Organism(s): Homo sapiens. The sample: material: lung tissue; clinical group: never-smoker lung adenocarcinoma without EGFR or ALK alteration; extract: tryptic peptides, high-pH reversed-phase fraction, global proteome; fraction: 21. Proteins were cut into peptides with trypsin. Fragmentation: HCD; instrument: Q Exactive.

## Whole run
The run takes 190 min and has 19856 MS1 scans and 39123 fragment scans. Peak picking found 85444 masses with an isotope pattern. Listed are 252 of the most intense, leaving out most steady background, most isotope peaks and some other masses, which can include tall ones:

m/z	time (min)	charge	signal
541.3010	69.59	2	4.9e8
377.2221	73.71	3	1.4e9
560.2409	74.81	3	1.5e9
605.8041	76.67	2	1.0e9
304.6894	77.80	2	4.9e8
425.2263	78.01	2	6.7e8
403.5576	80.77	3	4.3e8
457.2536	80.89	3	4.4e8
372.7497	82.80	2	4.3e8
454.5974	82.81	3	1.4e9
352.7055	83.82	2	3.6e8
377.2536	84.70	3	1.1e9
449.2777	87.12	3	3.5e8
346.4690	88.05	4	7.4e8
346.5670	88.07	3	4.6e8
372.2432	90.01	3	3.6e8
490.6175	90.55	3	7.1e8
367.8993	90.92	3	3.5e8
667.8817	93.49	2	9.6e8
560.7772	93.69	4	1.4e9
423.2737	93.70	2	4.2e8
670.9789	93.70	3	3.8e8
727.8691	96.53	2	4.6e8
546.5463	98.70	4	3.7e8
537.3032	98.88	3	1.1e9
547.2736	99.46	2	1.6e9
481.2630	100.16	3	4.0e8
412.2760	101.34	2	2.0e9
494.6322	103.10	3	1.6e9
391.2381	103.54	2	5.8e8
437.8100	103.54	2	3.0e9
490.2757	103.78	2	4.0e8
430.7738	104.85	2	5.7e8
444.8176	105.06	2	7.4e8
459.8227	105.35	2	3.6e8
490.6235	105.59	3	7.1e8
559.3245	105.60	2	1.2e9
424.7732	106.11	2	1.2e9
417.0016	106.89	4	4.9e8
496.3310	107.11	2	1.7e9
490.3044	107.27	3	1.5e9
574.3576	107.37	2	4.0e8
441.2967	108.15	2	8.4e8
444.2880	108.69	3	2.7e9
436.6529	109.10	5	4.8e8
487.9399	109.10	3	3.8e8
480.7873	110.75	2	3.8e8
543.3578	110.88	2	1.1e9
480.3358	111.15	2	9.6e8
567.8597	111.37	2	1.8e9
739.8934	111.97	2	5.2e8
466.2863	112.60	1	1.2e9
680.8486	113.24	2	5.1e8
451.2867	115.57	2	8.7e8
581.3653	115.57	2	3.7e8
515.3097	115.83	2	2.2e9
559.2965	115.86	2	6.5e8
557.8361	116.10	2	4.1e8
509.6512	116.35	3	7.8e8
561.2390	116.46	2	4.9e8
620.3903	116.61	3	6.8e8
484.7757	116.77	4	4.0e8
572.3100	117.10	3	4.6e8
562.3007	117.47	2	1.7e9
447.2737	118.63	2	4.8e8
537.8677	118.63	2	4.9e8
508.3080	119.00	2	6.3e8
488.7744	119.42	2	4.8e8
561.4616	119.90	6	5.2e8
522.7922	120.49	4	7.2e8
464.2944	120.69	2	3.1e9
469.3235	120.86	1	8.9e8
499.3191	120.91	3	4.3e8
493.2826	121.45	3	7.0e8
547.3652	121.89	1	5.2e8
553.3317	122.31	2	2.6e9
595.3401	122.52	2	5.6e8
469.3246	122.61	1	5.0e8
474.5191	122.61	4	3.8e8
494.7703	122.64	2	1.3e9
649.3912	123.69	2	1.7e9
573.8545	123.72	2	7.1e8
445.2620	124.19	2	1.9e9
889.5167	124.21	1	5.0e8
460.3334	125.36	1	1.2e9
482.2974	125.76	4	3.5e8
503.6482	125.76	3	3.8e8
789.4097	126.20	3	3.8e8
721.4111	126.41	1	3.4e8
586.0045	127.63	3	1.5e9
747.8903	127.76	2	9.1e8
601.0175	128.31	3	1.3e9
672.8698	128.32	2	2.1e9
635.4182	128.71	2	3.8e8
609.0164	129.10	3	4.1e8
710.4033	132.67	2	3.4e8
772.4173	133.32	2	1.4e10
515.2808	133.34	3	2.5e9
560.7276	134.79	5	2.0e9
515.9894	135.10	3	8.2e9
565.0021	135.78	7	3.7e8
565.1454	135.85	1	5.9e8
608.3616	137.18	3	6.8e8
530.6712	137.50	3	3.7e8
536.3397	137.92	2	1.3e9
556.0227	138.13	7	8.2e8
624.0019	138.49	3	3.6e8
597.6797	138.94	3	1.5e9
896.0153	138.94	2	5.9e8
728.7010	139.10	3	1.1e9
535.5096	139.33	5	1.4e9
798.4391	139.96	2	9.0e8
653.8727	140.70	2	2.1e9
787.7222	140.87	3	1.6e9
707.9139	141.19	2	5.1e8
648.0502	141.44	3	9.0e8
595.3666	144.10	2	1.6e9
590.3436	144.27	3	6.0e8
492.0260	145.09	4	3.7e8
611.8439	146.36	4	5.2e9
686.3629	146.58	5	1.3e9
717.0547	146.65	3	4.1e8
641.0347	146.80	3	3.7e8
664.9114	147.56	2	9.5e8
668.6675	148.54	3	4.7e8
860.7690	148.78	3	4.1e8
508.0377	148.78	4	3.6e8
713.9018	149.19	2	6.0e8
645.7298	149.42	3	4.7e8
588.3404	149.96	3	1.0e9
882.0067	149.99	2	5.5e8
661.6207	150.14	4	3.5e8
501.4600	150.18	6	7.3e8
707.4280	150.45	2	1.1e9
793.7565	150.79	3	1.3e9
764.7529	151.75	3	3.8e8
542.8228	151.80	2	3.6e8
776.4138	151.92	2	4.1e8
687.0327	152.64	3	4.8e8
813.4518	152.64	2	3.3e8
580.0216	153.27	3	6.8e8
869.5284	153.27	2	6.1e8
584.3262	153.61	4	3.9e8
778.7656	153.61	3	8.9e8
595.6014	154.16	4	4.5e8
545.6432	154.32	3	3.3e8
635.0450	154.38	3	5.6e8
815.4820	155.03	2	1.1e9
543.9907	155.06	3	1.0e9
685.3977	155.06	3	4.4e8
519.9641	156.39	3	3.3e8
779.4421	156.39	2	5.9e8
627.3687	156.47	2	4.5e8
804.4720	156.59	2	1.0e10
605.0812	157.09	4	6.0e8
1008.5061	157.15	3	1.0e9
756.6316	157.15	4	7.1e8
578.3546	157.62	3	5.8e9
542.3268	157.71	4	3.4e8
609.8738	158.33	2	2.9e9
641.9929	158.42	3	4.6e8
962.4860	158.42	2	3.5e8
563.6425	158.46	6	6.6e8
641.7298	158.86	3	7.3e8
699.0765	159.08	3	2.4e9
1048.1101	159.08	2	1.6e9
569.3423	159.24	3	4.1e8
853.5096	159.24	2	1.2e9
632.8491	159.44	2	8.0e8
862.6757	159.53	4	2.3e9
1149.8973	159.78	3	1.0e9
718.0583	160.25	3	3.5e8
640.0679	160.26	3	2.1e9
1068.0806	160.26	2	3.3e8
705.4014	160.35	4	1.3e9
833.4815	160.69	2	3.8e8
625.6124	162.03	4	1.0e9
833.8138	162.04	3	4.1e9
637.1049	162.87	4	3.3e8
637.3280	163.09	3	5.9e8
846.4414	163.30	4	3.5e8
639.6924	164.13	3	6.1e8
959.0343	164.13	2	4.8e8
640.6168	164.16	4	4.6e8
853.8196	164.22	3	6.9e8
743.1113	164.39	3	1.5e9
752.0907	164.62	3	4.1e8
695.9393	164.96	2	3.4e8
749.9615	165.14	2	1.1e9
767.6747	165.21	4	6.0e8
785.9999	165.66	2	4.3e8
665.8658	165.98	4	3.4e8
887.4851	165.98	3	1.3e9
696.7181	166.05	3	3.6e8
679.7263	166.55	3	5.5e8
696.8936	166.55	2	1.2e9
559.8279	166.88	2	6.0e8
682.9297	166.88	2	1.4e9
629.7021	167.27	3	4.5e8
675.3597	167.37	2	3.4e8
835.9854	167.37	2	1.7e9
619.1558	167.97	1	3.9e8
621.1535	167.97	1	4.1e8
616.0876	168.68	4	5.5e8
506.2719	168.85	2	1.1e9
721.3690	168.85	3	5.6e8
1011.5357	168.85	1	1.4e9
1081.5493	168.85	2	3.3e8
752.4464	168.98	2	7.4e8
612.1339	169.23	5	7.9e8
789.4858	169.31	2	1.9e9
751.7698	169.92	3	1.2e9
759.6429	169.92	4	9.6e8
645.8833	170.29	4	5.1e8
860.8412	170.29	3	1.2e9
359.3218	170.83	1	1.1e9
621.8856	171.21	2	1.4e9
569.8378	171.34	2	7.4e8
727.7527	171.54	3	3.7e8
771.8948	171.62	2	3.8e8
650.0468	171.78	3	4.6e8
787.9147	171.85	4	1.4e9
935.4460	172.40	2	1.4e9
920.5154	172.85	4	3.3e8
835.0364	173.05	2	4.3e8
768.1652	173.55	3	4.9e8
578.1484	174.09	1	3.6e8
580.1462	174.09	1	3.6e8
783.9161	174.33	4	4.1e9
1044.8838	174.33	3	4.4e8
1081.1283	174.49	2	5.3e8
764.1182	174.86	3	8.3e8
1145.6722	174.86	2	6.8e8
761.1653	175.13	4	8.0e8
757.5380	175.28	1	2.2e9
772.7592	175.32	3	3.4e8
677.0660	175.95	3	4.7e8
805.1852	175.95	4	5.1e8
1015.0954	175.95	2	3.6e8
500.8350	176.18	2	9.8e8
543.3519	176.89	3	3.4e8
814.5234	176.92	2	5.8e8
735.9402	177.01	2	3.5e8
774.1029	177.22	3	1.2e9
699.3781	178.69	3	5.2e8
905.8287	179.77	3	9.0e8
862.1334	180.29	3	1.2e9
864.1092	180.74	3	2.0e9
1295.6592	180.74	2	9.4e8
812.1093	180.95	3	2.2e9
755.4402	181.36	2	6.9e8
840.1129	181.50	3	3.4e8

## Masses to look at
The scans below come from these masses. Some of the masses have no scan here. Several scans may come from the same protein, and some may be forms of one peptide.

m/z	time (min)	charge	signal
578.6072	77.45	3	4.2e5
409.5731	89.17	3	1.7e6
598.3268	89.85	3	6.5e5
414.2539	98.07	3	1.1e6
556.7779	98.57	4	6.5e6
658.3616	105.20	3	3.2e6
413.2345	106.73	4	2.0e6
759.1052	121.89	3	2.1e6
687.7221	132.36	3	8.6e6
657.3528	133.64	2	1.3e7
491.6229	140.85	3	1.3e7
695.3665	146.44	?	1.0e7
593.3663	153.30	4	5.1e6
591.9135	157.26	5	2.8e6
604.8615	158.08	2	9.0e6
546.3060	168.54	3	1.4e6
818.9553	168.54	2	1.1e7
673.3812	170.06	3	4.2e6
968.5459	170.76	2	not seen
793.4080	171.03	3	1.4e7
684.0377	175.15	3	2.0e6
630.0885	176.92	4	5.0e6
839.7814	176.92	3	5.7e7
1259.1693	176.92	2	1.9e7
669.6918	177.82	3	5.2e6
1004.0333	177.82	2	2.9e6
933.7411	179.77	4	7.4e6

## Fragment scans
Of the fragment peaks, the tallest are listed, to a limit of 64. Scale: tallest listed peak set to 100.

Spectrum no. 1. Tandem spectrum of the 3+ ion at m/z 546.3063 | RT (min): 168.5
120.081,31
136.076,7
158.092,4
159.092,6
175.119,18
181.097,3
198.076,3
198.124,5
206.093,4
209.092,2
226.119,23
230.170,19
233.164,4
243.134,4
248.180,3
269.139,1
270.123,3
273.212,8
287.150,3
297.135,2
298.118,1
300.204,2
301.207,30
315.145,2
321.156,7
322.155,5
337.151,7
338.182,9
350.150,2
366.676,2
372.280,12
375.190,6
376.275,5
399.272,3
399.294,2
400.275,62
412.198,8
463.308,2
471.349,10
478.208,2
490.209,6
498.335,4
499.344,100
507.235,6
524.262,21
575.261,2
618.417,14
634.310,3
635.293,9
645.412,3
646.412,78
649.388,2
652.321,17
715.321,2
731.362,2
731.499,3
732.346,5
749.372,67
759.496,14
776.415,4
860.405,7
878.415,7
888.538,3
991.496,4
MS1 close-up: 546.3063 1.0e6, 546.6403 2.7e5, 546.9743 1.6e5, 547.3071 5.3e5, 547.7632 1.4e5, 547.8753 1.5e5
First choice: [+229.1629]-AVVFLEPQWYR
Confidence in the match: 0.99
Alternative assignments: none
Source protein: Low affinity immunoglobulin gamma Fc region receptor III-A (FCGR3A, P08637)
Peak identities:
mz,ion
120.081,imm. F
136.076,imm. Y
158.092,y(1)-17
159.092,imm. W
175.119,y(1)
198.124,int PQ-28
226.119,int PQ
230.170,whole tag
243.134,int LE
273.212,a(1)
287.150,int QW-28
301.207,b(1)
315.145,int QW
321.156,y(2)-17
322.155,int WY-28
338.182,y(2)
350.150,int WY
366.676,y(5)-17(2+)
372.280,a(2)
375.190,y(5)(2+)
400.275,b(2)
412.198,int PQW
471.349,a(3)
478.208,int QWY
499.344,b(3)
507.235,y(3)-17
524.262,y(3)
575.261,int PQWY
618.417,a(4)
634.310,y(4)-18
635.293,y(4)-17
646.412,b(4)
652.321,y(4)
731.499,a(5)
732.346,y(5)-17
749.372,y(5)
759.496,b(5)
860.405,y(6)-18
878.415,y(6)
888.538,b(6)
991.496,y(7)

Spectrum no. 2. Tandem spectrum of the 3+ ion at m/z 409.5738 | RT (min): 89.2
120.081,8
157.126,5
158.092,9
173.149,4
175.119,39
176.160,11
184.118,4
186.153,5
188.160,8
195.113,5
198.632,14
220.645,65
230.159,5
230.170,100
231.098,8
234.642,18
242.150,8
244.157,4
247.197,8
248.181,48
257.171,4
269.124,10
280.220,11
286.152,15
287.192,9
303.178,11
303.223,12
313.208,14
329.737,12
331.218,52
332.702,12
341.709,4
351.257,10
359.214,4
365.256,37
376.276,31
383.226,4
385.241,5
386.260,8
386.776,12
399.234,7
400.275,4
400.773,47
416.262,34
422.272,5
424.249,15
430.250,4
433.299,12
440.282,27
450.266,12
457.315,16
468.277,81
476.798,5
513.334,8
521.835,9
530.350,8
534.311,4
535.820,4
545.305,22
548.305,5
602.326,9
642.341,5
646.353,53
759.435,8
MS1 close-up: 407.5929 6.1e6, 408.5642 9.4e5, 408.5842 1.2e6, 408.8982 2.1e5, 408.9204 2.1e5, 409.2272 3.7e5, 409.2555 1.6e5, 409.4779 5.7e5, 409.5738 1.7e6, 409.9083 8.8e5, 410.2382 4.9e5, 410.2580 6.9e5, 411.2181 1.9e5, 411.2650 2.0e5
First choice: [+229.1629]-THLTELQR
Confidence in the match: 0.99
Alternative assignments: none
Source protein: 2-oxoglutarate dehydrogenase complex component E1 (OGDH, Q02218)
Peak identities:
mz,ion
158.092,y(1)-17
175.119,y(1)
230.170,whole tag
234.642,b(2)(2+)
286.152,y(2)-17
303.178,y(2)
303.223,a(1)
331.218,b(1)
332.702,b(4)-18(2+)
341.709,b(4)(2+)
399.234,y(3)-17
416.262,y(3)
440.282,a(2)
450.266,b(2)-18
468.277,b(2)
545.305,y(4)
646.353,y(5)
759.435,y(6)

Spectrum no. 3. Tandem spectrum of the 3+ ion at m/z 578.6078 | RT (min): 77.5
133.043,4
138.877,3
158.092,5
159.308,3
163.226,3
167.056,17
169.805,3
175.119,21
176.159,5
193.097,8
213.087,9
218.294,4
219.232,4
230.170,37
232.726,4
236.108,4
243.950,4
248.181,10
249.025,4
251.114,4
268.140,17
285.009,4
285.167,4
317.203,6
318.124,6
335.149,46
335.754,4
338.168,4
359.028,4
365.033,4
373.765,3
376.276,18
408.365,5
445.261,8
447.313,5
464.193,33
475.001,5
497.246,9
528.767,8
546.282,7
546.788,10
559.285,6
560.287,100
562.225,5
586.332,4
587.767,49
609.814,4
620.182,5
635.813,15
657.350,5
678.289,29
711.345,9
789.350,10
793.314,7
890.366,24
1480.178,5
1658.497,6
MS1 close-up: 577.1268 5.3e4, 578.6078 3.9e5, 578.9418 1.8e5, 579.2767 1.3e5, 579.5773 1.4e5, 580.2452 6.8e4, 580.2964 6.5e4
First choice: [+229.1629]-SAGDQRPDVDEC[+57.0215]R
Confidence in the match: 0.99
Alternative assignments: none
Source protein: Isoform 2 of Multiple epidermal growth factor-like domains protein 6 (MEGF6, O75095-2)
Peak identities:
mz,ion
133.043,imm. C(cam)
158.092,y(1)-17
175.119,y(1)
213.087,int PD
230.170,whole tag
285.167,int QR
317.203,b(1)
318.124,y(2)-17
335.149,y(2)
445.261,b(3)
464.193,y(3)
497.246,int DQRP
528.767,b(8)(2+)
560.287,b(4)
587.767,y(9)(2+)
635.813,b(10)(2+)
678.289,y(5)
793.314,y(6)
890.366,y(7)

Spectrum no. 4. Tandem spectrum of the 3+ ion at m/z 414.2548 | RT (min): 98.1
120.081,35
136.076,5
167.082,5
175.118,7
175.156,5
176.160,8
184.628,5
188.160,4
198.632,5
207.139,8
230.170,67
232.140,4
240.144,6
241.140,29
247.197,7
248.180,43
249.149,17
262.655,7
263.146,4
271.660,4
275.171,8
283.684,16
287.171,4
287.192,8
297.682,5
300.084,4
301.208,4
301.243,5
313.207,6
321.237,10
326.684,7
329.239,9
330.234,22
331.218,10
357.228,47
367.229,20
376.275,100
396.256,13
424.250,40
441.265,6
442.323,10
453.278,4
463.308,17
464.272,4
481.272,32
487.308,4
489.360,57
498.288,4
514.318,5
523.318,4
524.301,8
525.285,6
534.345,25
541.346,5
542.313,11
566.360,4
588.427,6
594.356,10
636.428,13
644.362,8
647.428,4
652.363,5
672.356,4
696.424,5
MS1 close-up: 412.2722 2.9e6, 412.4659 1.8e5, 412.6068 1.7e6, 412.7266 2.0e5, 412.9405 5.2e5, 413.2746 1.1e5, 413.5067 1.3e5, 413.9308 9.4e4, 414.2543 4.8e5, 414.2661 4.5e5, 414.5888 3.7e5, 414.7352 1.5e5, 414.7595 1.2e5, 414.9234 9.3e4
First choice: [+229.1629]-HGGIRDK[+229.1629]
Confidence in the match: 0.95
Alternative assignments: none
Source protein: Cytosolic phospholipase A2 gamma (PLA2G4C, Q9UP65)
Peak identities:
mz,ion
230.170,whole tag
241.140,b(3)(2+)
297.682,b(4)(2+)
367.229,b(1)
376.275,y(1)
396.256,a(2)
424.250,b(2)
453.278,a(3)
481.272,b(3)
566.360,a(4)
594.356,b(4)

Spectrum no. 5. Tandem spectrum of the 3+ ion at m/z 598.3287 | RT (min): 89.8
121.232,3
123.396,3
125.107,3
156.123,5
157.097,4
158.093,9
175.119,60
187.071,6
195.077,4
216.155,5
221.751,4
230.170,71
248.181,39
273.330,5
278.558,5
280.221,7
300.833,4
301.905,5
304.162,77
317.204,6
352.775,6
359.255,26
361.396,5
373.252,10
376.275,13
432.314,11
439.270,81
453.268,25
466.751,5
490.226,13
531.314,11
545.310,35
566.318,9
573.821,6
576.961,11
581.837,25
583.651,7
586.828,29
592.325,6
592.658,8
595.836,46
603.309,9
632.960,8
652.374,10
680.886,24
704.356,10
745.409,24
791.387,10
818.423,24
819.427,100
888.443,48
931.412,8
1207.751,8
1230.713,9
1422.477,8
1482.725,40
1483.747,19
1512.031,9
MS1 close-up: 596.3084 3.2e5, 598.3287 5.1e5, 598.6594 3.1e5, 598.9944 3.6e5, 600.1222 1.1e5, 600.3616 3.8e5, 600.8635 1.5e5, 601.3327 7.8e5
First choice: [+229.1629]-K[+229.1629]GTC[+57.0215]PSTLGEER
Confidence in the match: 0.90
Alternative assignments: none
Source protein: Probable thioesterase PNKD (PNKD, Q8N490)
Peak identities:
mz,ion
158.093,y(1)-17
175.119,y(1)
187.071,int GE
230.170,whole tag
304.162,y(2)
373.252,b(3)(2+)
453.268,b(4)(2+)
490.226,y(4)
545.310,b(6)(2+)
586.828,b(7)-18(2+)
592.325,prec-18(3+)
592.658,prec-18(3+) isotope
595.836,b(7)(2+)
603.309,y(5)
652.374,b(8)(2+)
680.886,b(9)(2+)
704.356,y(6)
745.409,b(10)(2+)
791.387,y(7)
888.443,y(8)

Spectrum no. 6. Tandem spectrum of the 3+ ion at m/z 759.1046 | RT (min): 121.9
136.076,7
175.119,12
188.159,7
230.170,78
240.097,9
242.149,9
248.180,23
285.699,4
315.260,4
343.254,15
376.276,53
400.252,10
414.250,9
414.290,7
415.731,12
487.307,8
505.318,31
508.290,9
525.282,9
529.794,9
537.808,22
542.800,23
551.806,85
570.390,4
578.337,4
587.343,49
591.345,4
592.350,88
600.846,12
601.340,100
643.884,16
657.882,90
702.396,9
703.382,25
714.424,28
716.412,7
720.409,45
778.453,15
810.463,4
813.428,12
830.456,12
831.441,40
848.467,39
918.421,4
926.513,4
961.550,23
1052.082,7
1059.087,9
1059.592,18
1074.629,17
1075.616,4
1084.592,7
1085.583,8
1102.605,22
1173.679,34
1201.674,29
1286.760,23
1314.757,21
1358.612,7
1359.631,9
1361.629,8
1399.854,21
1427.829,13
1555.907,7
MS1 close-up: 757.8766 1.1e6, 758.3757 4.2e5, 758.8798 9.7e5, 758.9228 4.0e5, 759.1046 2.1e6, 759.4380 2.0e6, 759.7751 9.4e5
First choice: [+229.1629]-IARQESTSVLLQQSEK[+229.1629]
Confidence in the match: 0.99
Alternative assignments: none
Source protein: Desmoglein-2 (DSG2, Q14126)
Peak identities:
mz,ion
230.170,whole tag
242.149,int LQ
285.699,b(3)(2+)
315.260,a(1)
343.254,b(1)
376.276,y(1)
414.250,b(5)(2+)
414.290,b(2)
415.731,y(5)-18(2+)
487.307,y(2)-18
505.318,y(2)
508.290,b(7)(2+)
542.800,b(8)-18(2+)
551.806,b(8)(2+)
570.390,b(3)
592.350,y(3)
601.340,b(9)(2+)
657.882,b(10)(2+)
702.396,y(4)-18
703.382,y(4)-17
714.424,b(11)(2+)
720.409,y(4)
778.453,b(12)(2+)
810.463,b(5)-17
830.456,y(5)-18
831.441,y(5)-17
848.467,y(5)
961.550,y(6)
1074.629,y(7)
1084.592,b(8)-18
1085.583,b(8)-17
1102.605,b(8)
1173.679,a(9)
1201.674,b(9)
1286.760,a(10)
1314.757,b(10)
1399.854,a(11)
1427.829,b(11)
1555.907,b(12)

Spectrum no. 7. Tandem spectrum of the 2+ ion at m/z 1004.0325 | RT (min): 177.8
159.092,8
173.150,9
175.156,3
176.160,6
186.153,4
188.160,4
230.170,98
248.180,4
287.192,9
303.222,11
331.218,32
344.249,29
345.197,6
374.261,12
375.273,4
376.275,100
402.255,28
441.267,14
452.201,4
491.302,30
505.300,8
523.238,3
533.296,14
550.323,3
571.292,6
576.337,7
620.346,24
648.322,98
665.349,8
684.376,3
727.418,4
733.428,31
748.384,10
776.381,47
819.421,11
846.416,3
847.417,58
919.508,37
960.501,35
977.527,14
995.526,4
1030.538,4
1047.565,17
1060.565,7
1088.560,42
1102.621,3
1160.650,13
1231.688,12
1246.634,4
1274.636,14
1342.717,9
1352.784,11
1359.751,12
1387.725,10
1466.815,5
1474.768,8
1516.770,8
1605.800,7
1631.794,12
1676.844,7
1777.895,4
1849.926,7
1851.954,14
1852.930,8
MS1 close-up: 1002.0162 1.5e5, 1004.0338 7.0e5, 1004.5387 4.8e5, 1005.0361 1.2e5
First choice: [+229.1629]-TAMDQALQWLEDK[+229.1629]
Confidence in the match: 0.99
Alternative assignments: none
Source protein: Glutathione S-transferase theta-2B (GSTT2B, P0CG30) (or a close relative)
Peak identities:
mz,ion
159.092,imm. W
230.170,whole tag
303.222,a(1)
331.218,b(1)
374.261,a(2)
376.275,y(1)
402.255,b(2)
491.302,y(2)
505.300,a(3)
533.296,b(3)
620.346,y(3)
648.322,b(4)
733.428,y(4)
748.384,a(5)
776.381,b(5)
819.421,a(6)
847.417,b(6)
919.508,y(5)
960.501,b(7)
995.526,prec-17(2+)
1030.538,y(6)-17
1047.565,y(6)
1060.565,a(8)
1088.560,b(8)
1160.650,y(7)
1231.688,y(8)
1274.636,b(9)
1342.717,y(9)-17
1359.751,y(9)
1387.725,b(10)
1474.768,y(10)
1516.770,b(11)
1605.800,y(11)
1631.794,b(12)
1676.844,y(12)

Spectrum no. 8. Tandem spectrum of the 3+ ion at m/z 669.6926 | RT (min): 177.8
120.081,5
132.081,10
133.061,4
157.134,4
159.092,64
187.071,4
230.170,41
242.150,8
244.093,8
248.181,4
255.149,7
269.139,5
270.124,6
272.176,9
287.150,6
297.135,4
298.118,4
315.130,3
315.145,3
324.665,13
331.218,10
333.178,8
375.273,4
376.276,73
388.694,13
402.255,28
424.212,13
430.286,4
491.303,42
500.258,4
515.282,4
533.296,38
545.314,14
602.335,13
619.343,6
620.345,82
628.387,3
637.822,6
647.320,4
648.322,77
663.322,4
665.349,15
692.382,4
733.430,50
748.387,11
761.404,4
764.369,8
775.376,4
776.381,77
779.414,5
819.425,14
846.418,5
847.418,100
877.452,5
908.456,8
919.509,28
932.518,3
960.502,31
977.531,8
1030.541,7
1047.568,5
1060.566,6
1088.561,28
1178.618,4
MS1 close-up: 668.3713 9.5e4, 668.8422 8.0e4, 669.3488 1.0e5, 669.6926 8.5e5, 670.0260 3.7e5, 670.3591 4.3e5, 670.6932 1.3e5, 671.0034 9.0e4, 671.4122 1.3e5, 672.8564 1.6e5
The same neutral mass as scan 7, in a different charge state and at about the same time. Shared peaks include scan 7's b(7), b(8), y(1), y(2), y(3), y(4), y(5) and y(6).
First choice: [+229.1629]-TAMDQALQWLEDK[+229.1629]
Confidence in the match: 0.99
Alternative assignments: none
Source protein: Glutathione S-transferase theta-2B (GSTT2B, P0CG30) (or a close relative)
Peak identities:
mz,ion
159.092,imm. W
230.170,whole tag
242.150,int LQ
244.093,int DQ
287.150,int QW-28
315.130,int DQA
315.145,int QW
331.218,b(1)
376.276,y(1)
402.255,b(2)
491.303,y(2)
515.282,b(3)-18
533.296,b(3)
602.335,y(3)-18
620.345,y(3)
648.322,b(4)
733.430,y(4)
748.387,a(5)
776.381,b(5)
819.425,a(6)
847.418,b(6)
919.509,y(5)
960.502,b(7)
1030.541,y(6)-17
1047.568,y(6)
1060.566,a(8)
1088.561,b(8)

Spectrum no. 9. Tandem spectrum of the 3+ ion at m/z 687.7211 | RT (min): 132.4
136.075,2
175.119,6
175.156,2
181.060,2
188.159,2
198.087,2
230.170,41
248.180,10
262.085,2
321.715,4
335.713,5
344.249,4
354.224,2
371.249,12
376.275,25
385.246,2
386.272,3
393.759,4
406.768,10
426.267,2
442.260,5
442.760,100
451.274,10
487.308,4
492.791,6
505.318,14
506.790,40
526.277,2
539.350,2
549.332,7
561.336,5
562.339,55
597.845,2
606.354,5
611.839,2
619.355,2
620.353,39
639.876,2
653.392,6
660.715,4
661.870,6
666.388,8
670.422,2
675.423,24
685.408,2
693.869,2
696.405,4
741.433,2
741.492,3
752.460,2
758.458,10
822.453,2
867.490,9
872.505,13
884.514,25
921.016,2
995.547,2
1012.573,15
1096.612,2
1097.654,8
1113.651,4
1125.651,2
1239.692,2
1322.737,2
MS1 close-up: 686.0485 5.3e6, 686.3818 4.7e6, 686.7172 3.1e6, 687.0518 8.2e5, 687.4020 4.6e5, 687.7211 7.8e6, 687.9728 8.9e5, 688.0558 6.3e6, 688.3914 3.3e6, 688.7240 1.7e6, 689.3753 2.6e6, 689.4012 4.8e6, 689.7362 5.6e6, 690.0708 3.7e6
First choice: [+229.1629]-RGLNVDQLNM[+15.9949]LGEK[+229.1629]
Confidence in the match: 0.99
Alternative assignments: none
Source protein: Signal transducer and activator of transcription 1-alpha/beta (STAT1, P42224)
Peak identities:
mz,ion
230.170,whole tag
262.085,int NM[+15.9949]
335.713,b(4)(2+)
376.275,y(1)
385.246,b(5)(2+)
386.272,b(1)
426.267,b(2)-17
442.760,b(6)(2+)
487.308,y(2)-18
505.318,y(2)
506.790,b(7)(2+)
539.350,b(3)-17
562.339,y(3)
611.839,b(9)-17(2+)
620.353,b(9)(2+)
653.392,b(4)-17
666.388,prec-64(3+)
670.422,b(4)
675.423,y(4)
693.869,b(10)(2+)
752.460,b(5)-17
758.458,y(5)-64
822.453,y(5)
867.490,b(6)-17
872.505,y(6)-64
884.514,b(6)
995.547,b(7)-17
1012.573,b(7)
1097.654,a(8)
1113.651,y(8)-64
1125.651,b(8)
1239.692,b(9)
1322.737,b(10)-64

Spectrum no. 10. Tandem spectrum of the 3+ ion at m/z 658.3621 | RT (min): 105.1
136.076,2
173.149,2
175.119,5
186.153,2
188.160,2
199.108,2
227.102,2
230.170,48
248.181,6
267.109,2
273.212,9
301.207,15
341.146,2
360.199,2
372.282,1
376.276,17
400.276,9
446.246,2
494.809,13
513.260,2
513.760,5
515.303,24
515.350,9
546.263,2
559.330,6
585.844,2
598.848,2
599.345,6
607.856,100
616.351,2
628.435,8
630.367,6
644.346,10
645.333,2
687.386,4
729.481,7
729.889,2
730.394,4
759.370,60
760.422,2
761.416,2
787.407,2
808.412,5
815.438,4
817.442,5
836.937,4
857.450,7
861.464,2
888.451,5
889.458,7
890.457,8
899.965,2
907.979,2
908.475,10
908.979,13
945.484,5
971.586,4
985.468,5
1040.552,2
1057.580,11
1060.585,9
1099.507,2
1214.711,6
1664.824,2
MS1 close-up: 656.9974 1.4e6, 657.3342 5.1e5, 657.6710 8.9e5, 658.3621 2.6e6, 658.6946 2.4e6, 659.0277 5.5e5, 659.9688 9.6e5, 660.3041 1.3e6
First choice: [+229.1629]-AVDEDPENQTLRK[+229.1629]
Confidence in the match: 0.99
Alternative assignments: none
Source protein: Kinesin-associated protein 3 (KIFAP3, Q92845)
Peak identities:
mz,ion
199.108,int PE-28
227.102,int PE
230.170,whole tag
273.212,a(1)
301.207,b(1)
341.146,int PEN
372.282,a(2)
376.276,y(1)
400.276,b(2)
494.809,y(6)(2+)
515.303,b(3)
515.350,y(2)-17
559.330,y(7)(2+)
598.848,y(8)-18(2+)
599.345,y(8)-17(2+)
607.856,y(8)(2+)
616.351,a(4)
628.435,y(3)-17
644.346,b(4)
729.481,y(4)-17
729.889,y(10)(2+)
759.370,b(5)
787.407,y(11)(2+)
836.937,y(12)(2+)
971.586,y(6)-17
985.468,b(7)
1099.507,b(8)
1214.711,y(8)
Apparently also in the isolation window: [+229.1629]-ESLAEEHEGLVGEGQR [z=3] - y(1) 175.119, y(3) 360.199, b(2) 446.246, y(5) 546.263, b(4) 630.367, y(6) 645.333, y(8) 815.438, b(6) 888.451

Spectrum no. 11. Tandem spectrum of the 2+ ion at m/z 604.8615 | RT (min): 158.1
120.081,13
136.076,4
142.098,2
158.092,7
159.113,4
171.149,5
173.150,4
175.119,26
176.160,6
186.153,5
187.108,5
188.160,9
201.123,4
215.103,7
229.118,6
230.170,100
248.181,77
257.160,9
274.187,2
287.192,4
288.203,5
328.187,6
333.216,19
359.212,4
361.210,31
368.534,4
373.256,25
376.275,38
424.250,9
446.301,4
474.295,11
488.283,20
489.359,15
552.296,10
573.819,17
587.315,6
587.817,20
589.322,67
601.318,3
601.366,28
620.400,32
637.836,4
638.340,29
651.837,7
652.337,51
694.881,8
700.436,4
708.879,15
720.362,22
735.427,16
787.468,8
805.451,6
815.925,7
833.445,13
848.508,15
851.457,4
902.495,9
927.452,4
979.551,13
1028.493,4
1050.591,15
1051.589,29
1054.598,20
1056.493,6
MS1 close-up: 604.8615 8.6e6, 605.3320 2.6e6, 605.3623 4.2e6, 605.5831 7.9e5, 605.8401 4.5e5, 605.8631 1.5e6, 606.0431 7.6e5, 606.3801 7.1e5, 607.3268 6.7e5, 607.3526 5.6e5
First choice: not identified

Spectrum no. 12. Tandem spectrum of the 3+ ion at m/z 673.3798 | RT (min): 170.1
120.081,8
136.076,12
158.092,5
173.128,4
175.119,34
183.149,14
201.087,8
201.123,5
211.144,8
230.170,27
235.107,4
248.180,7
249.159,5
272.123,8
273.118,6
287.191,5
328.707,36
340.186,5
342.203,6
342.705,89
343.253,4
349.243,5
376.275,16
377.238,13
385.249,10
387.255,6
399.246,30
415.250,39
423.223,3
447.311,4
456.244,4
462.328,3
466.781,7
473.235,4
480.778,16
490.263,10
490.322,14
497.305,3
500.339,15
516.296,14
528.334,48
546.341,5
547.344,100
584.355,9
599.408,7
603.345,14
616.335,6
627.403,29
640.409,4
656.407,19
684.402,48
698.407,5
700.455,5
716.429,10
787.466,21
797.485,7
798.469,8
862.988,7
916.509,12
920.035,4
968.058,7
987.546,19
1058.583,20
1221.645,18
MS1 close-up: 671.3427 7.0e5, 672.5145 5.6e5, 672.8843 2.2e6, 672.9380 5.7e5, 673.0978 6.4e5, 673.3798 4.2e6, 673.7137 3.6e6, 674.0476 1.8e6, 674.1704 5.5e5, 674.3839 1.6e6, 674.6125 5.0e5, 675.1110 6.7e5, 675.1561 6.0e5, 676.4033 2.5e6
First choice: [+229.1629]-FLGHLYAAEALISLDR
Confidence in the match: 0.99
Alternative assignments: none
Source protein: CCR4-NOT transcription complex subunit 10 (CNOT10, Q9H9A5)
Peak identities:
mz,ion
120.081,imm. F
136.076,imm. Y
158.092,y(1)-17
173.128,int IS-28
175.119,y(1)
201.087,int AE
201.123,int IS
230.170,whole tag
235.107,int YA
272.123,int AAE
273.118,y(2)-17
342.705,b(4)(2+)
349.243,a(1)
377.238,b(1)
399.246,b(5)(2+)
462.328,a(2)
473.235,y(4)-17
480.778,b(6)(2+)
490.263,y(4)
490.322,b(2)
516.296,b(7)(2+)
547.344,b(3)
603.345,y(5)
616.335,b(9)(2+)
656.407,a(4)
684.402,b(4)
716.429,y(6)
787.466,y(7)
797.485,b(5)
916.509,y(8)
987.546,y(9)
1058.583,y(10)
1221.645,y(11)

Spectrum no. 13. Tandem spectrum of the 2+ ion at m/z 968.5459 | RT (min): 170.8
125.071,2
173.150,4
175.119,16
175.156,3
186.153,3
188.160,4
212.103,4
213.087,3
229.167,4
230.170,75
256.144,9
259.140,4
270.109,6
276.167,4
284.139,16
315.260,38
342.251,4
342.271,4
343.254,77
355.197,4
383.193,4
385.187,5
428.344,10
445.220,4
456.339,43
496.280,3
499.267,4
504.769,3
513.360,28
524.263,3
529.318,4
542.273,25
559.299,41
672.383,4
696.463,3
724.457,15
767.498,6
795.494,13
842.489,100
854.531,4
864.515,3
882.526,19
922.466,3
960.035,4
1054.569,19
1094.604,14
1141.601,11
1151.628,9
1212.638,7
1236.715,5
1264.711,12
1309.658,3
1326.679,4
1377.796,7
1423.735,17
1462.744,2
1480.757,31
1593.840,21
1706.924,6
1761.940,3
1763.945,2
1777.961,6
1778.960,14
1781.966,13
First choice: [+229.1629]-LLGPNASPDGLIPWTR
Confidence in the match: 0.99
Alternative assignments: none
Source protein: Signal transducer and activator of transcription 1-alpha/beta (STAT1, P42224)
Peak identities:
mz,ion
175.119,y(1)
212.103,int PN
213.087,int PD
230.170,whole tag
256.144,int PW-28
259.140,y(2)-17
270.109,int PDG
276.167,y(2)
284.139,int PW
315.260,a(1)
343.254,b(1)
383.193,int PDGL
385.187,int PWT
428.344,a(2)
445.220,y(3)-17
456.339,b(2)
496.280,int PDGLI
513.360,b(3)
542.273,y(4)-17
559.299,y(4)
672.383,y(5)
696.463,a(5)
724.457,b(5)
767.498,a(6)
795.494,b(6)
842.489,y(7)
854.531,a(7)
864.515,b(7)-18
882.526,b(7)
960.035,prec-17(2+)
1054.569,y(9)
1094.604,b(9)
1141.601,y(10)
1151.628,b(10)
1212.638,y(11)
1236.715,a(11)
1264.711,b(11)
1309.658,y(12)-17
1326.679,y(12)
1377.796,b(12)
1423.735,y(13)
1462.744,y(14)-18
1480.757,y(14)
1593.840,y(15)

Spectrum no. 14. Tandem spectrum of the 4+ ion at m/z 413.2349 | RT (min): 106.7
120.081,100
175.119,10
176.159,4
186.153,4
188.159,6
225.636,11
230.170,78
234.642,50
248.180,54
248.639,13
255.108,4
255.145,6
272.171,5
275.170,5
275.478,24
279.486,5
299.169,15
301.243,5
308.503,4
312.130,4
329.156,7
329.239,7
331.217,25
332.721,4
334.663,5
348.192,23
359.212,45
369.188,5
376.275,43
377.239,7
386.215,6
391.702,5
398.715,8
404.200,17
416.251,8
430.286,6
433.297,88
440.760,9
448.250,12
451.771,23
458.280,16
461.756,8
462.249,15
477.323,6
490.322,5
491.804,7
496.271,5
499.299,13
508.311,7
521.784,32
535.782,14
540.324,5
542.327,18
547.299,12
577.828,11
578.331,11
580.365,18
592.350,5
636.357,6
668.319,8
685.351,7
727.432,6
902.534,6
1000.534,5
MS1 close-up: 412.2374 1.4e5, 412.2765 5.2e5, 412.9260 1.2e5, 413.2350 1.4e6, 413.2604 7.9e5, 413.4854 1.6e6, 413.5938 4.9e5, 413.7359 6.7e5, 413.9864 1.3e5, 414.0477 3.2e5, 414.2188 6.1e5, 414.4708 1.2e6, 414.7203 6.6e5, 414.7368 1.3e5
First choice: [+229.1629]-EHGDRVFFGK[+229.1629]
Confidence in the match: 0.99
Alternative assignments: none
Source protein: Activating signal cointegrator 1 complex subunit 3 (ASCC3, Q8N3C0)
Peak identities:
mz,ion
120.081,imm. F
230.170,whole tag
248.639,b(2)(2+)
275.478,b(5)(3+)
308.503,b(6)(3+)
329.156,int GDR
331.217,a(1)
334.663,b(4)(2+)
359.212,b(1)
376.275,y(1)
404.200,b(5)-17(2+)
433.297,y(2)
462.249,b(6)(2+)
491.804,y(6)(2+)
496.271,b(2)
535.782,b(7)(2+)
577.828,y(8)(2+)
578.331,y(8)(2+) isotope
580.365,y(3)
668.319,b(4)
727.432,y(4)

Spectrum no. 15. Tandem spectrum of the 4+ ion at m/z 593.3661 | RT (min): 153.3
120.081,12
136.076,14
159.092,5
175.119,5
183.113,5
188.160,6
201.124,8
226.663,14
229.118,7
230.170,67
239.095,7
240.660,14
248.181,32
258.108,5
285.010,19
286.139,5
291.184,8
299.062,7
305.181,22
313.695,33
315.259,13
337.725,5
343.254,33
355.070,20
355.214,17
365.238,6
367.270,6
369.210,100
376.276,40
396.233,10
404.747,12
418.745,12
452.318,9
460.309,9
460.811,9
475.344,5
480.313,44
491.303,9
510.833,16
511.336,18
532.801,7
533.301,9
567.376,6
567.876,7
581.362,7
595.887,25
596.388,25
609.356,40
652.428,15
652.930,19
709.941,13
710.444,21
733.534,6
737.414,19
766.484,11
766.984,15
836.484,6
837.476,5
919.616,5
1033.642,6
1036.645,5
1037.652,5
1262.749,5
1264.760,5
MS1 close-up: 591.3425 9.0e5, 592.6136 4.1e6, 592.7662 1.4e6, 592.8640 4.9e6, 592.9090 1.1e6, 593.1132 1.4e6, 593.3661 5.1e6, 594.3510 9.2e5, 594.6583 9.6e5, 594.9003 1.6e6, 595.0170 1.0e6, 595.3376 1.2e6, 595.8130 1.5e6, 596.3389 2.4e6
First choice: [+229.1629]-LHEQVLDLGLTWK[+229.1629]K[+229.1629] with an M+3 precursor
Confidence in the match: 0.99
Alternative assignments: none
Source protein: Activating signal cointegrator 1 complex subunit 3 (ASCC3, Q8N3C0)
Peak identities:
mz,ion
159.092,imm. W
201.124,int LD-28
229.118,int LD
230.170,whole tag
240.660,b(2)(2+)
258.108,int EQ
286.139,int DLG
305.181,b(3)(2+)
315.259,a(1)
343.254,b(1)
367.270,y(2)(2+)
369.210,b(4)(2+)
376.276,y(1)
418.745,b(5)(2+)
452.318,a(2)
460.309,y(3)(2+)
460.811,y(3)(2+) isotope
480.313,b(2)
510.833,y(4)(2+)
511.336,y(4)(2+) isotope
532.801,b(7)(2+)
533.301,b(7)(2+) isotope
567.376,y(5)(2+)
567.876,y(5)(2+) isotope
581.362,a(3)
595.887,y(6)(2+)
596.388,y(6)(2+) isotope
609.356,b(3)
652.428,y(7)(2+)
652.930,y(7)(2+) isotope
709.941,y(8)(2+)
710.444,y(8)(2+) isotope
733.534,y(2)
737.414,b(4)
766.484,y(9)(2+)
766.984,y(9)(2+) isotope
836.484,b(5)
919.616,y(3)

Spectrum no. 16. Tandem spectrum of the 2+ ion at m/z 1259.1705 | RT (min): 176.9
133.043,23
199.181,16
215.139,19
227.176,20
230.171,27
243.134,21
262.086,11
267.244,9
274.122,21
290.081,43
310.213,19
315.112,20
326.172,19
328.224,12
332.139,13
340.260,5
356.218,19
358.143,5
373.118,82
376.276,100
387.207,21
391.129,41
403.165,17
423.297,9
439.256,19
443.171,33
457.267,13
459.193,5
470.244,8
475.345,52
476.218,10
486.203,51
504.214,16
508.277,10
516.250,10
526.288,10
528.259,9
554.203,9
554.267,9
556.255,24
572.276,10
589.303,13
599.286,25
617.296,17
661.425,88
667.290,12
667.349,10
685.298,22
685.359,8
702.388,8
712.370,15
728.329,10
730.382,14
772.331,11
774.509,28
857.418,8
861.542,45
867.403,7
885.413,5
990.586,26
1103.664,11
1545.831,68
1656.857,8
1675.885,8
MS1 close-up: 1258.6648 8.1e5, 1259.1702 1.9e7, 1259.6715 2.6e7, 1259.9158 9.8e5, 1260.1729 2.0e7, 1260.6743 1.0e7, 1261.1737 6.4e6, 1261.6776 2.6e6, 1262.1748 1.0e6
First choice: LLC[+57.0215]ETLLEPGC[+57.0215]QLESLWVK[+229.1629]
Confidence in the match: 0.99
Alternative assignments: none
Source protein: Ribonuclease inhibitor (RNH1, P13489)
Peak identities:
mz,ion
133.043,imm. C(cam)
199.181,a(2)
215.139,int TL
227.176,b(2)
230.171,whole tag
243.134,int LE
262.086,int C[+57.0215]E-28
274.122,int LC[+57.0215]
290.081,int C[+57.0215]E
310.213,int TLL-18
315.112,int PGC[+57.0215]
328.224,int TLL
356.218,int LLE
373.118,int C[+57.0215]ET-18
376.276,y(1)
387.207,b(3)
391.129,int C[+57.0215]ET
403.165,int LC[+57.0215]E
443.171,int PGC[+57.0215]Q
457.267,int ETLL
475.345,y(2)
504.214,int LC[+57.0215]ET
516.250,b(4)
556.255,int PGC[+57.0215]QL
589.303,a(5)
599.286,b(5)-18
617.296,b(5)
661.425,y(3)
685.298,int PGC[+57.0215]QLE
702.388,a(6)
712.370,b(6)-18
730.382,b(6)
774.509,y(4)
861.542,y(5)
990.586,y(6)
1103.664,y(7)
1545.831,y(11)
1656.857,y(12)-18

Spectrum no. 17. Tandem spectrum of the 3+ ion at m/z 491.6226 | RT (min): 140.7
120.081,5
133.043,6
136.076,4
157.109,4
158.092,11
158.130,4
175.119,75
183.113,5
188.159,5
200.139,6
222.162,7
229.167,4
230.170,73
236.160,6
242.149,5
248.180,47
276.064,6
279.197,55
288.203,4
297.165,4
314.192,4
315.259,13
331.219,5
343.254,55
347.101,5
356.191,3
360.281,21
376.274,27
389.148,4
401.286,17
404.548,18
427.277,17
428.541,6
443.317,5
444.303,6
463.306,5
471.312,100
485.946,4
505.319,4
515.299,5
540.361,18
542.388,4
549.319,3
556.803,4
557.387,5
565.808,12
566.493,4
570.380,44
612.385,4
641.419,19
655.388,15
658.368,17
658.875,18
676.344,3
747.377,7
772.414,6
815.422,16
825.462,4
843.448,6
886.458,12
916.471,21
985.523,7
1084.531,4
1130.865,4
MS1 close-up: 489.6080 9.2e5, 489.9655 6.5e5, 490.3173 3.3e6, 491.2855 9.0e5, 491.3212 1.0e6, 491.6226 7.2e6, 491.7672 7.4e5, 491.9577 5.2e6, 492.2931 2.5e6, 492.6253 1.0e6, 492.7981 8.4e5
First choice: [+229.1629]-LQVAC[+57.0215]DLLRR
Confidence in the match: 0.99
Alternative assignments: none
Source protein: Conserved oligomeric Golgi complex subunit 5 (COG5, Q9UP83)
Peak identities:
mz,ion
133.043,imm. C(cam)
157.109,y(1)-18
158.092,y(1)-17
175.119,y(1)
230.170,whole tag
276.064,int C[+57.0215]D
279.197,y(4)(2+)
314.192,y(2)-17
315.259,a(1)
331.219,y(2)
343.254,b(1)
347.101,int AC[+57.0215]D
389.148,int C[+57.0215]DL
427.277,y(3)-17
443.317,a(2)
444.303,y(3)
471.312,b(2)
485.946,prec-17(3+)
540.361,y(4)-17
542.388,a(3)
556.803,y(9)-18(2+)
557.387,y(4)
565.808,y(9)(2+)
570.380,b(3)
641.419,b(4)
655.388,y(5)-17
815.422,y(6)-17
886.458,y(7)-17
916.471,b(6)
985.523,y(8)-17

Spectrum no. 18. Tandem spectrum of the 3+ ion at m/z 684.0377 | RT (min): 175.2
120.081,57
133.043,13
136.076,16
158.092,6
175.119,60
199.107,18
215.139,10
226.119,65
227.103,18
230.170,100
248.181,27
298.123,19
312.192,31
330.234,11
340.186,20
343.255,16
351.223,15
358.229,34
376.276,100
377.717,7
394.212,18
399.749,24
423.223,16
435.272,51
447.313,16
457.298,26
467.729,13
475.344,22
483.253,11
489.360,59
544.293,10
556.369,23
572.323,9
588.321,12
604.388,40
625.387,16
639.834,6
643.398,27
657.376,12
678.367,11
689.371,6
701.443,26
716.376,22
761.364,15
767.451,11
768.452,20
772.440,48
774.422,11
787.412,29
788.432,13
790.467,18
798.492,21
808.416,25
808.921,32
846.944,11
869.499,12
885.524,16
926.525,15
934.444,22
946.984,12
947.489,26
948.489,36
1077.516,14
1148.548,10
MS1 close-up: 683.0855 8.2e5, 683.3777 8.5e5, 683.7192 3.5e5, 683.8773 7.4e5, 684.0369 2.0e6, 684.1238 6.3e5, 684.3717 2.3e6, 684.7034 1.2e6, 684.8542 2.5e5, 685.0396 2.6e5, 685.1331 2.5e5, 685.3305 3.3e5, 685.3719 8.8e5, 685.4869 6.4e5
First choice: [+229.1629]-QVVSELAEC[+57.0215]VRDFLR
Confidence in the match: 0.99
Alternative assignments: none
Source protein: Gem-associated protein 4 (GEMIN4, P57678)
Peak identities:
mz,ion
120.081,imm. F
133.043,imm. C(cam)
158.092,y(1)-17
175.119,y(1)
230.170,whole tag
330.234,a(1)
358.229,b(1)
435.272,y(3)
457.298,b(2)
483.253,y(7)(2+)
556.369,b(3)
625.387,b(4)-18
639.834,y(10)(2+)
643.398,b(4)
678.367,prec-17(3+)
689.371,y(5)-17
772.440,b(5)
808.416,b(12)(2+)
808.921,b(12)(2+) isotope
846.944,y(14)(2+)
885.524,b(6)
947.489,y(7)-18
1077.516,y(8)-17
1148.548,y(9)-17

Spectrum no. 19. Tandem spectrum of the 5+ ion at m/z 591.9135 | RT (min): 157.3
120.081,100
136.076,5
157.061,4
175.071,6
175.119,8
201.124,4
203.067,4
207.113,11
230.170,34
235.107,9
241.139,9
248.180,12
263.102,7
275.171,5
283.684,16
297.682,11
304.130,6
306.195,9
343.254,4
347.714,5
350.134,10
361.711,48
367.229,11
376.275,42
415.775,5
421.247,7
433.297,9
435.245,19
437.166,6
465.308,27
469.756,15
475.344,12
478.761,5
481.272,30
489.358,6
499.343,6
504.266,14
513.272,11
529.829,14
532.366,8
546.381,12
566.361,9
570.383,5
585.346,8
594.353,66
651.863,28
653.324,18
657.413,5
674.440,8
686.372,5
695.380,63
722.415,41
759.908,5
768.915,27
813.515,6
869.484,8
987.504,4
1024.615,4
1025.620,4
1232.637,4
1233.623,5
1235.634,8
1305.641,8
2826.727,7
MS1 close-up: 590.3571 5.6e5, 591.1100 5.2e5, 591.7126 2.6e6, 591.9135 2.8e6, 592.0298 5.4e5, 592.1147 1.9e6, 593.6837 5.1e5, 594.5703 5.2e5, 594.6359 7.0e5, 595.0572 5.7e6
First choice: [+229.1629]-HNIQFSSFDIFSDEEVRQGLK[+229.1629] with an M+1 precursor
Confidence in the match: 0.99
Alternative assignments: none
Source protein: Glutaredoxin-3 (GLRX3, O76003)
Peak identities:
mz,ion
120.081,imm. F
157.061,int SS-18
175.071,int SS
203.067,int SD
207.113,int FS-28
230.170,whole tag
235.107,int FS
241.139,b(2)(2+)
263.102,int FD
297.682,b(3)(2+)
350.134,int SFD
361.711,b(4)(2+)
367.229,b(1)
376.275,y(1)
415.775,y(5)(2+)
435.245,b(5)(2+)
437.166,int SSFD
465.308,y(6)(2+)
469.756,b(6)-18(2+)
478.761,b(6)(2+)
481.272,b(2)
489.358,y(2)
513.272,b(7)-18(2+)
529.829,y(7)(2+)
546.381,y(3)
566.361,a(3)
585.346,y(8)-18(2+)
594.353,b(3)
651.863,y(9)(2+)
653.324,b(9)(2+)
657.413,y(4)-17
674.440,y(4)
686.372,y(10)-18(2+)
695.380,y(10)(2+)
722.415,b(4)
759.908,y(11)-18(2+)
768.915,y(11)(2+)
813.515,y(5)-17
869.484,b(5)
1305.641,b(9)

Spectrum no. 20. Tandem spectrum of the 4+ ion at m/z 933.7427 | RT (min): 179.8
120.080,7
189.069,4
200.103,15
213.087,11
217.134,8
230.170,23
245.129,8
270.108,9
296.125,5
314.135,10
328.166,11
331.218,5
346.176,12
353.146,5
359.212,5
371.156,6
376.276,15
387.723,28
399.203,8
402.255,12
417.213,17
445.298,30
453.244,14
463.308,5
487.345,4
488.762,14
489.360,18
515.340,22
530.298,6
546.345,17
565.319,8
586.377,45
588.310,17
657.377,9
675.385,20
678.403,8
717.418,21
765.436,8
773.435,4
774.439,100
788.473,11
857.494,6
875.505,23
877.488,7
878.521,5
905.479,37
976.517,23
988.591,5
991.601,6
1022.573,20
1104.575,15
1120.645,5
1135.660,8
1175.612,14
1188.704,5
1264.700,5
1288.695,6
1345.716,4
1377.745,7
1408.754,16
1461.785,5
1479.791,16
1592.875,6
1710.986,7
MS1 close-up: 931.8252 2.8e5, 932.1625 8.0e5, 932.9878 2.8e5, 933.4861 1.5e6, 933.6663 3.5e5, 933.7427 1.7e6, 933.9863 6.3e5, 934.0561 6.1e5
First choice: [+229.1629]-TAIAMGMAQALGPDTPFTAIAGSEIFSLEM[+15.9949]SK[+229.1629] with an M+1 precursor
Confidence in the match: 0.75
Alternative assignments: [+229.1629]-TAIAMGMAQALGP[+15.9949]DTPFTAIAGSEIFSLEMSK[+229.1629] with an M+1 precursor - 0.05; [+229.1629]-TAIAMGMAQALGPDTP[+15.9949]FTAIAGSEIFSLEMSK[+229.1629] with an M+1 precursor - 0.05
These differ only in where the modification sits.
Source protein: RuvB-like 2 (RUVBL2, Q9Y230)
Peak identities for the leading candidate:
mz,ion
120.080,imm. F
189.069,int MG
200.103,int AQ
213.087,int PD
217.134,int PF-28
230.170,whole tag
245.129,int PF
270.108,int GPD
296.125,int PDT-18
314.135,int PDT
328.166,int TPF-18
331.218,b(1)
346.176,int TPF
371.156,int GPDT
376.276,y(1)
402.255,b(2)
417.213,int PFTA
445.298,y(2)-18
463.308,y(2)
487.345,a(3)
515.340,b(3)
530.298,int PFTAI
546.345,y(3)-64
586.377,b(4)
675.385,y(4)-64
717.418,b(5)
774.439,b(6)
788.473,y(5)-64
875.505,y(6)-64
877.488,a(7)
905.479,b(7)
976.517,b(8)
1022.573,y(7)-64
1104.575,b(9)
1135.660,y(8)-64
1175.612,b(10)
1264.700,y(9)-64
1288.695,b(11)
1345.716,b(12)
1408.754,y(11)-64
1479.791,y(12)-64
1592.875,y(13)-64

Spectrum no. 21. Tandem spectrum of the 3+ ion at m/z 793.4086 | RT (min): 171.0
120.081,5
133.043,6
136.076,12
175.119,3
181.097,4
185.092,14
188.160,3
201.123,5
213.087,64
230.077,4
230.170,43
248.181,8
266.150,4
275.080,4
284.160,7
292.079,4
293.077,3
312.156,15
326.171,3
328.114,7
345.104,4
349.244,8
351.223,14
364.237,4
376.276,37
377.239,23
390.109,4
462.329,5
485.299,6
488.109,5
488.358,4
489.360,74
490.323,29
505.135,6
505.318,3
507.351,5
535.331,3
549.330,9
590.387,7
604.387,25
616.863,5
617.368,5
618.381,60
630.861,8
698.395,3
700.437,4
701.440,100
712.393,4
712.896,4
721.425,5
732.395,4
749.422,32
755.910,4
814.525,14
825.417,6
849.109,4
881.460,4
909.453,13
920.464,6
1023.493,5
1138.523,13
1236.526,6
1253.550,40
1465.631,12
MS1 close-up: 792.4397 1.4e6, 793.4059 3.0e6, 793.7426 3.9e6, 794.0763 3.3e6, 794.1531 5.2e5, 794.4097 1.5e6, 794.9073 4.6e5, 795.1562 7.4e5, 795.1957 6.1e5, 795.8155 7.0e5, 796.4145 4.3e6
First choice: [+229.1629]-FLQMC[+57.0215]NDDPDVLPDLK[+229.1629]
Confidence in the match: 0.99
Alternative assignments: none
Source protein: 2-oxoglutarate dehydrogenase complex component E1 (OGDH, Q02218)
Peak identities:
mz,ion
120.081,imm. F
133.043,imm. C(cam)
185.092,int DP-28
213.087,int DP
230.077,int ND
230.170,whole tag
275.080,int C[+57.0215]N
292.079,int MC[+57.0215]
312.156,int PDV
326.171,int LPD
328.114,int DDP
345.104,int NDD
349.244,a(1)
351.223,y(4)(2+)
376.276,y(1)
377.239,b(1)
390.109,int C[+57.0215]ND
462.329,a(2)
489.360,y(2)
490.323,b(2)
505.135,int C[+57.0215]NDD
590.387,a(3)
604.387,y(3)
618.381,b(3)
701.440,y(4)
721.425,a(4)
732.395,b(4)-17
749.422,b(4)
814.525,y(5)
881.460,a(5)
909.453,b(5)
1023.493,b(6)
1138.523,b(7)
1236.526,b(8)-17
1253.550,b(8)
1465.631,b(10)

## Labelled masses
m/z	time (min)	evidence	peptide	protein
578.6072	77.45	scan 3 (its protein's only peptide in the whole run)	[+229.1629]-SAGDQRPDVDEC[+57.0215]R	MEGF6 (rests on one peptide)
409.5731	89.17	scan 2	[+229.1629]-THLTELQR	OGDH
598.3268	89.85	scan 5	[+229.1629]-K[+229.1629]GTC[+57.0215]PSTLGEER	PNKD
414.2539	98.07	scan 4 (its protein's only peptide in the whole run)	[+229.1629]-HGGIRDK[+229.1629]	PLA2G4C (rests on one peptide)
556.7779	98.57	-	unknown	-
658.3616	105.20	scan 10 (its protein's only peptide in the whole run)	[+229.1629]-AVDEDPENQTLRK[+229.1629]	KIFAP3 (rests on one peptide)
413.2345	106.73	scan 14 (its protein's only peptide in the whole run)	[+229.1629]-EHGDRVFFGK[+229.1629]	ASCC3 (rests on one peptide)
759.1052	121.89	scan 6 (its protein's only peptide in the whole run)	[+229.1629]-IARQESTSVLLQQSEK[+229.1629]	DSG2 (rests on one peptide)
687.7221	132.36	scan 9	[+229.1629]-RGLNVDQLNM[+15.9949]LGEK[+229.1629]	STAT1
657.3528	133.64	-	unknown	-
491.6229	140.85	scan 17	[+229.1629]-LQVAC[+57.0215]DLLRR	COG5
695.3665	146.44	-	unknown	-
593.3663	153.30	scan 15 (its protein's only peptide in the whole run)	[+229.1629]-LHEQVLDLGLTWK[+229.1629]K[+229.1629] with an M+3 precursor	ASCC3 (rests on one peptide)
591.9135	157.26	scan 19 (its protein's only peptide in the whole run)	[+229.1629]-HNIQFSSFDIFSDEEVRQGLK[+229.1629] with an M+1 precursor	GLRX3 (rests on one peptide)
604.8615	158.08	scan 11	unknown	-
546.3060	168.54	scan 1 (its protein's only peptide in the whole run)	[+229.1629]-AVVFLEPQWYR	FCGR3A (rests on one peptide)
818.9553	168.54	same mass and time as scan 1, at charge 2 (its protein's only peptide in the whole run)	[+229.1629]-AVVFLEPQWYR	FCGR3A (rests on one peptide)
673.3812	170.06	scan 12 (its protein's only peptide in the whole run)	[+229.1629]-FLGHLYAAEALISLDR	CNOT10 (rests on one peptide)
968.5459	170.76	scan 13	[+229.1629]-LLGPNASPDGLIPWTR	STAT1
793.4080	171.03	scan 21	[+229.1629]-FLQMC[+57.0215]NDDPDVLPDLK[+229.1629]	OGDH
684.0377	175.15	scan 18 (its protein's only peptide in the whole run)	[+229.1629]-QVVSELAEC[+57.0215]VRDFLR	GEMIN4 (rests on one peptide)
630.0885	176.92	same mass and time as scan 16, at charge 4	LLC[+57.0215]ETLLEPGC[+57.0215]QLESLWVK[+229.1629]	RNH1
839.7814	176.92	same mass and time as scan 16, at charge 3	LLC[+57.0215]ETLLEPGC[+57.0215]QLESLWVK[+229.1629]	RNH1
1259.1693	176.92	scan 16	LLC[+57.0215]ETLLEPGC[+57.0215]QLESLWVK[+229.1629]	RNH1
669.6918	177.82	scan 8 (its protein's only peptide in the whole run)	[+229.1629]-TAMDQALQWLEDK[+229.1629]	GSTT2B (or a close relative) (rests on one peptide)
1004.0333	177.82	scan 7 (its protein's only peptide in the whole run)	[+229.1629]-TAMDQALQWLEDK[+229.1629]	GSTT2B (or a close relative) (rests on one peptide)
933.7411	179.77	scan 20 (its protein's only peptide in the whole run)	[+229.1629]-TAIAMGMAQALGPDTPFTAIAGSEIFSLEM[+15.9949]SK[+229.1629] with an M+1 precursor (site uncertain)	RUVBL2 (rests on one peptide)

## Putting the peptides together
- Scans 2 and 21: 2 peptides of 2-oxoglutarate dehydrogenase complex component E1 (OGDH, Q02218). These scans cover residues 798-813 and 1001-1008 of its 1023 residues.
- Scans 9 and 13: 2 peptides of Signal transducer and activator of transcription 1-alpha/beta (STAT1, P42224). These scans cover residues 512-541 of its 750 residues.
- Scans 14 and 15: 2 peptides of Activating signal cointegrator 1 complex subunit 3 (ASCC3, Q8N3C0). These scans cover residues 36-49 and 156-165 of its 2202 residues.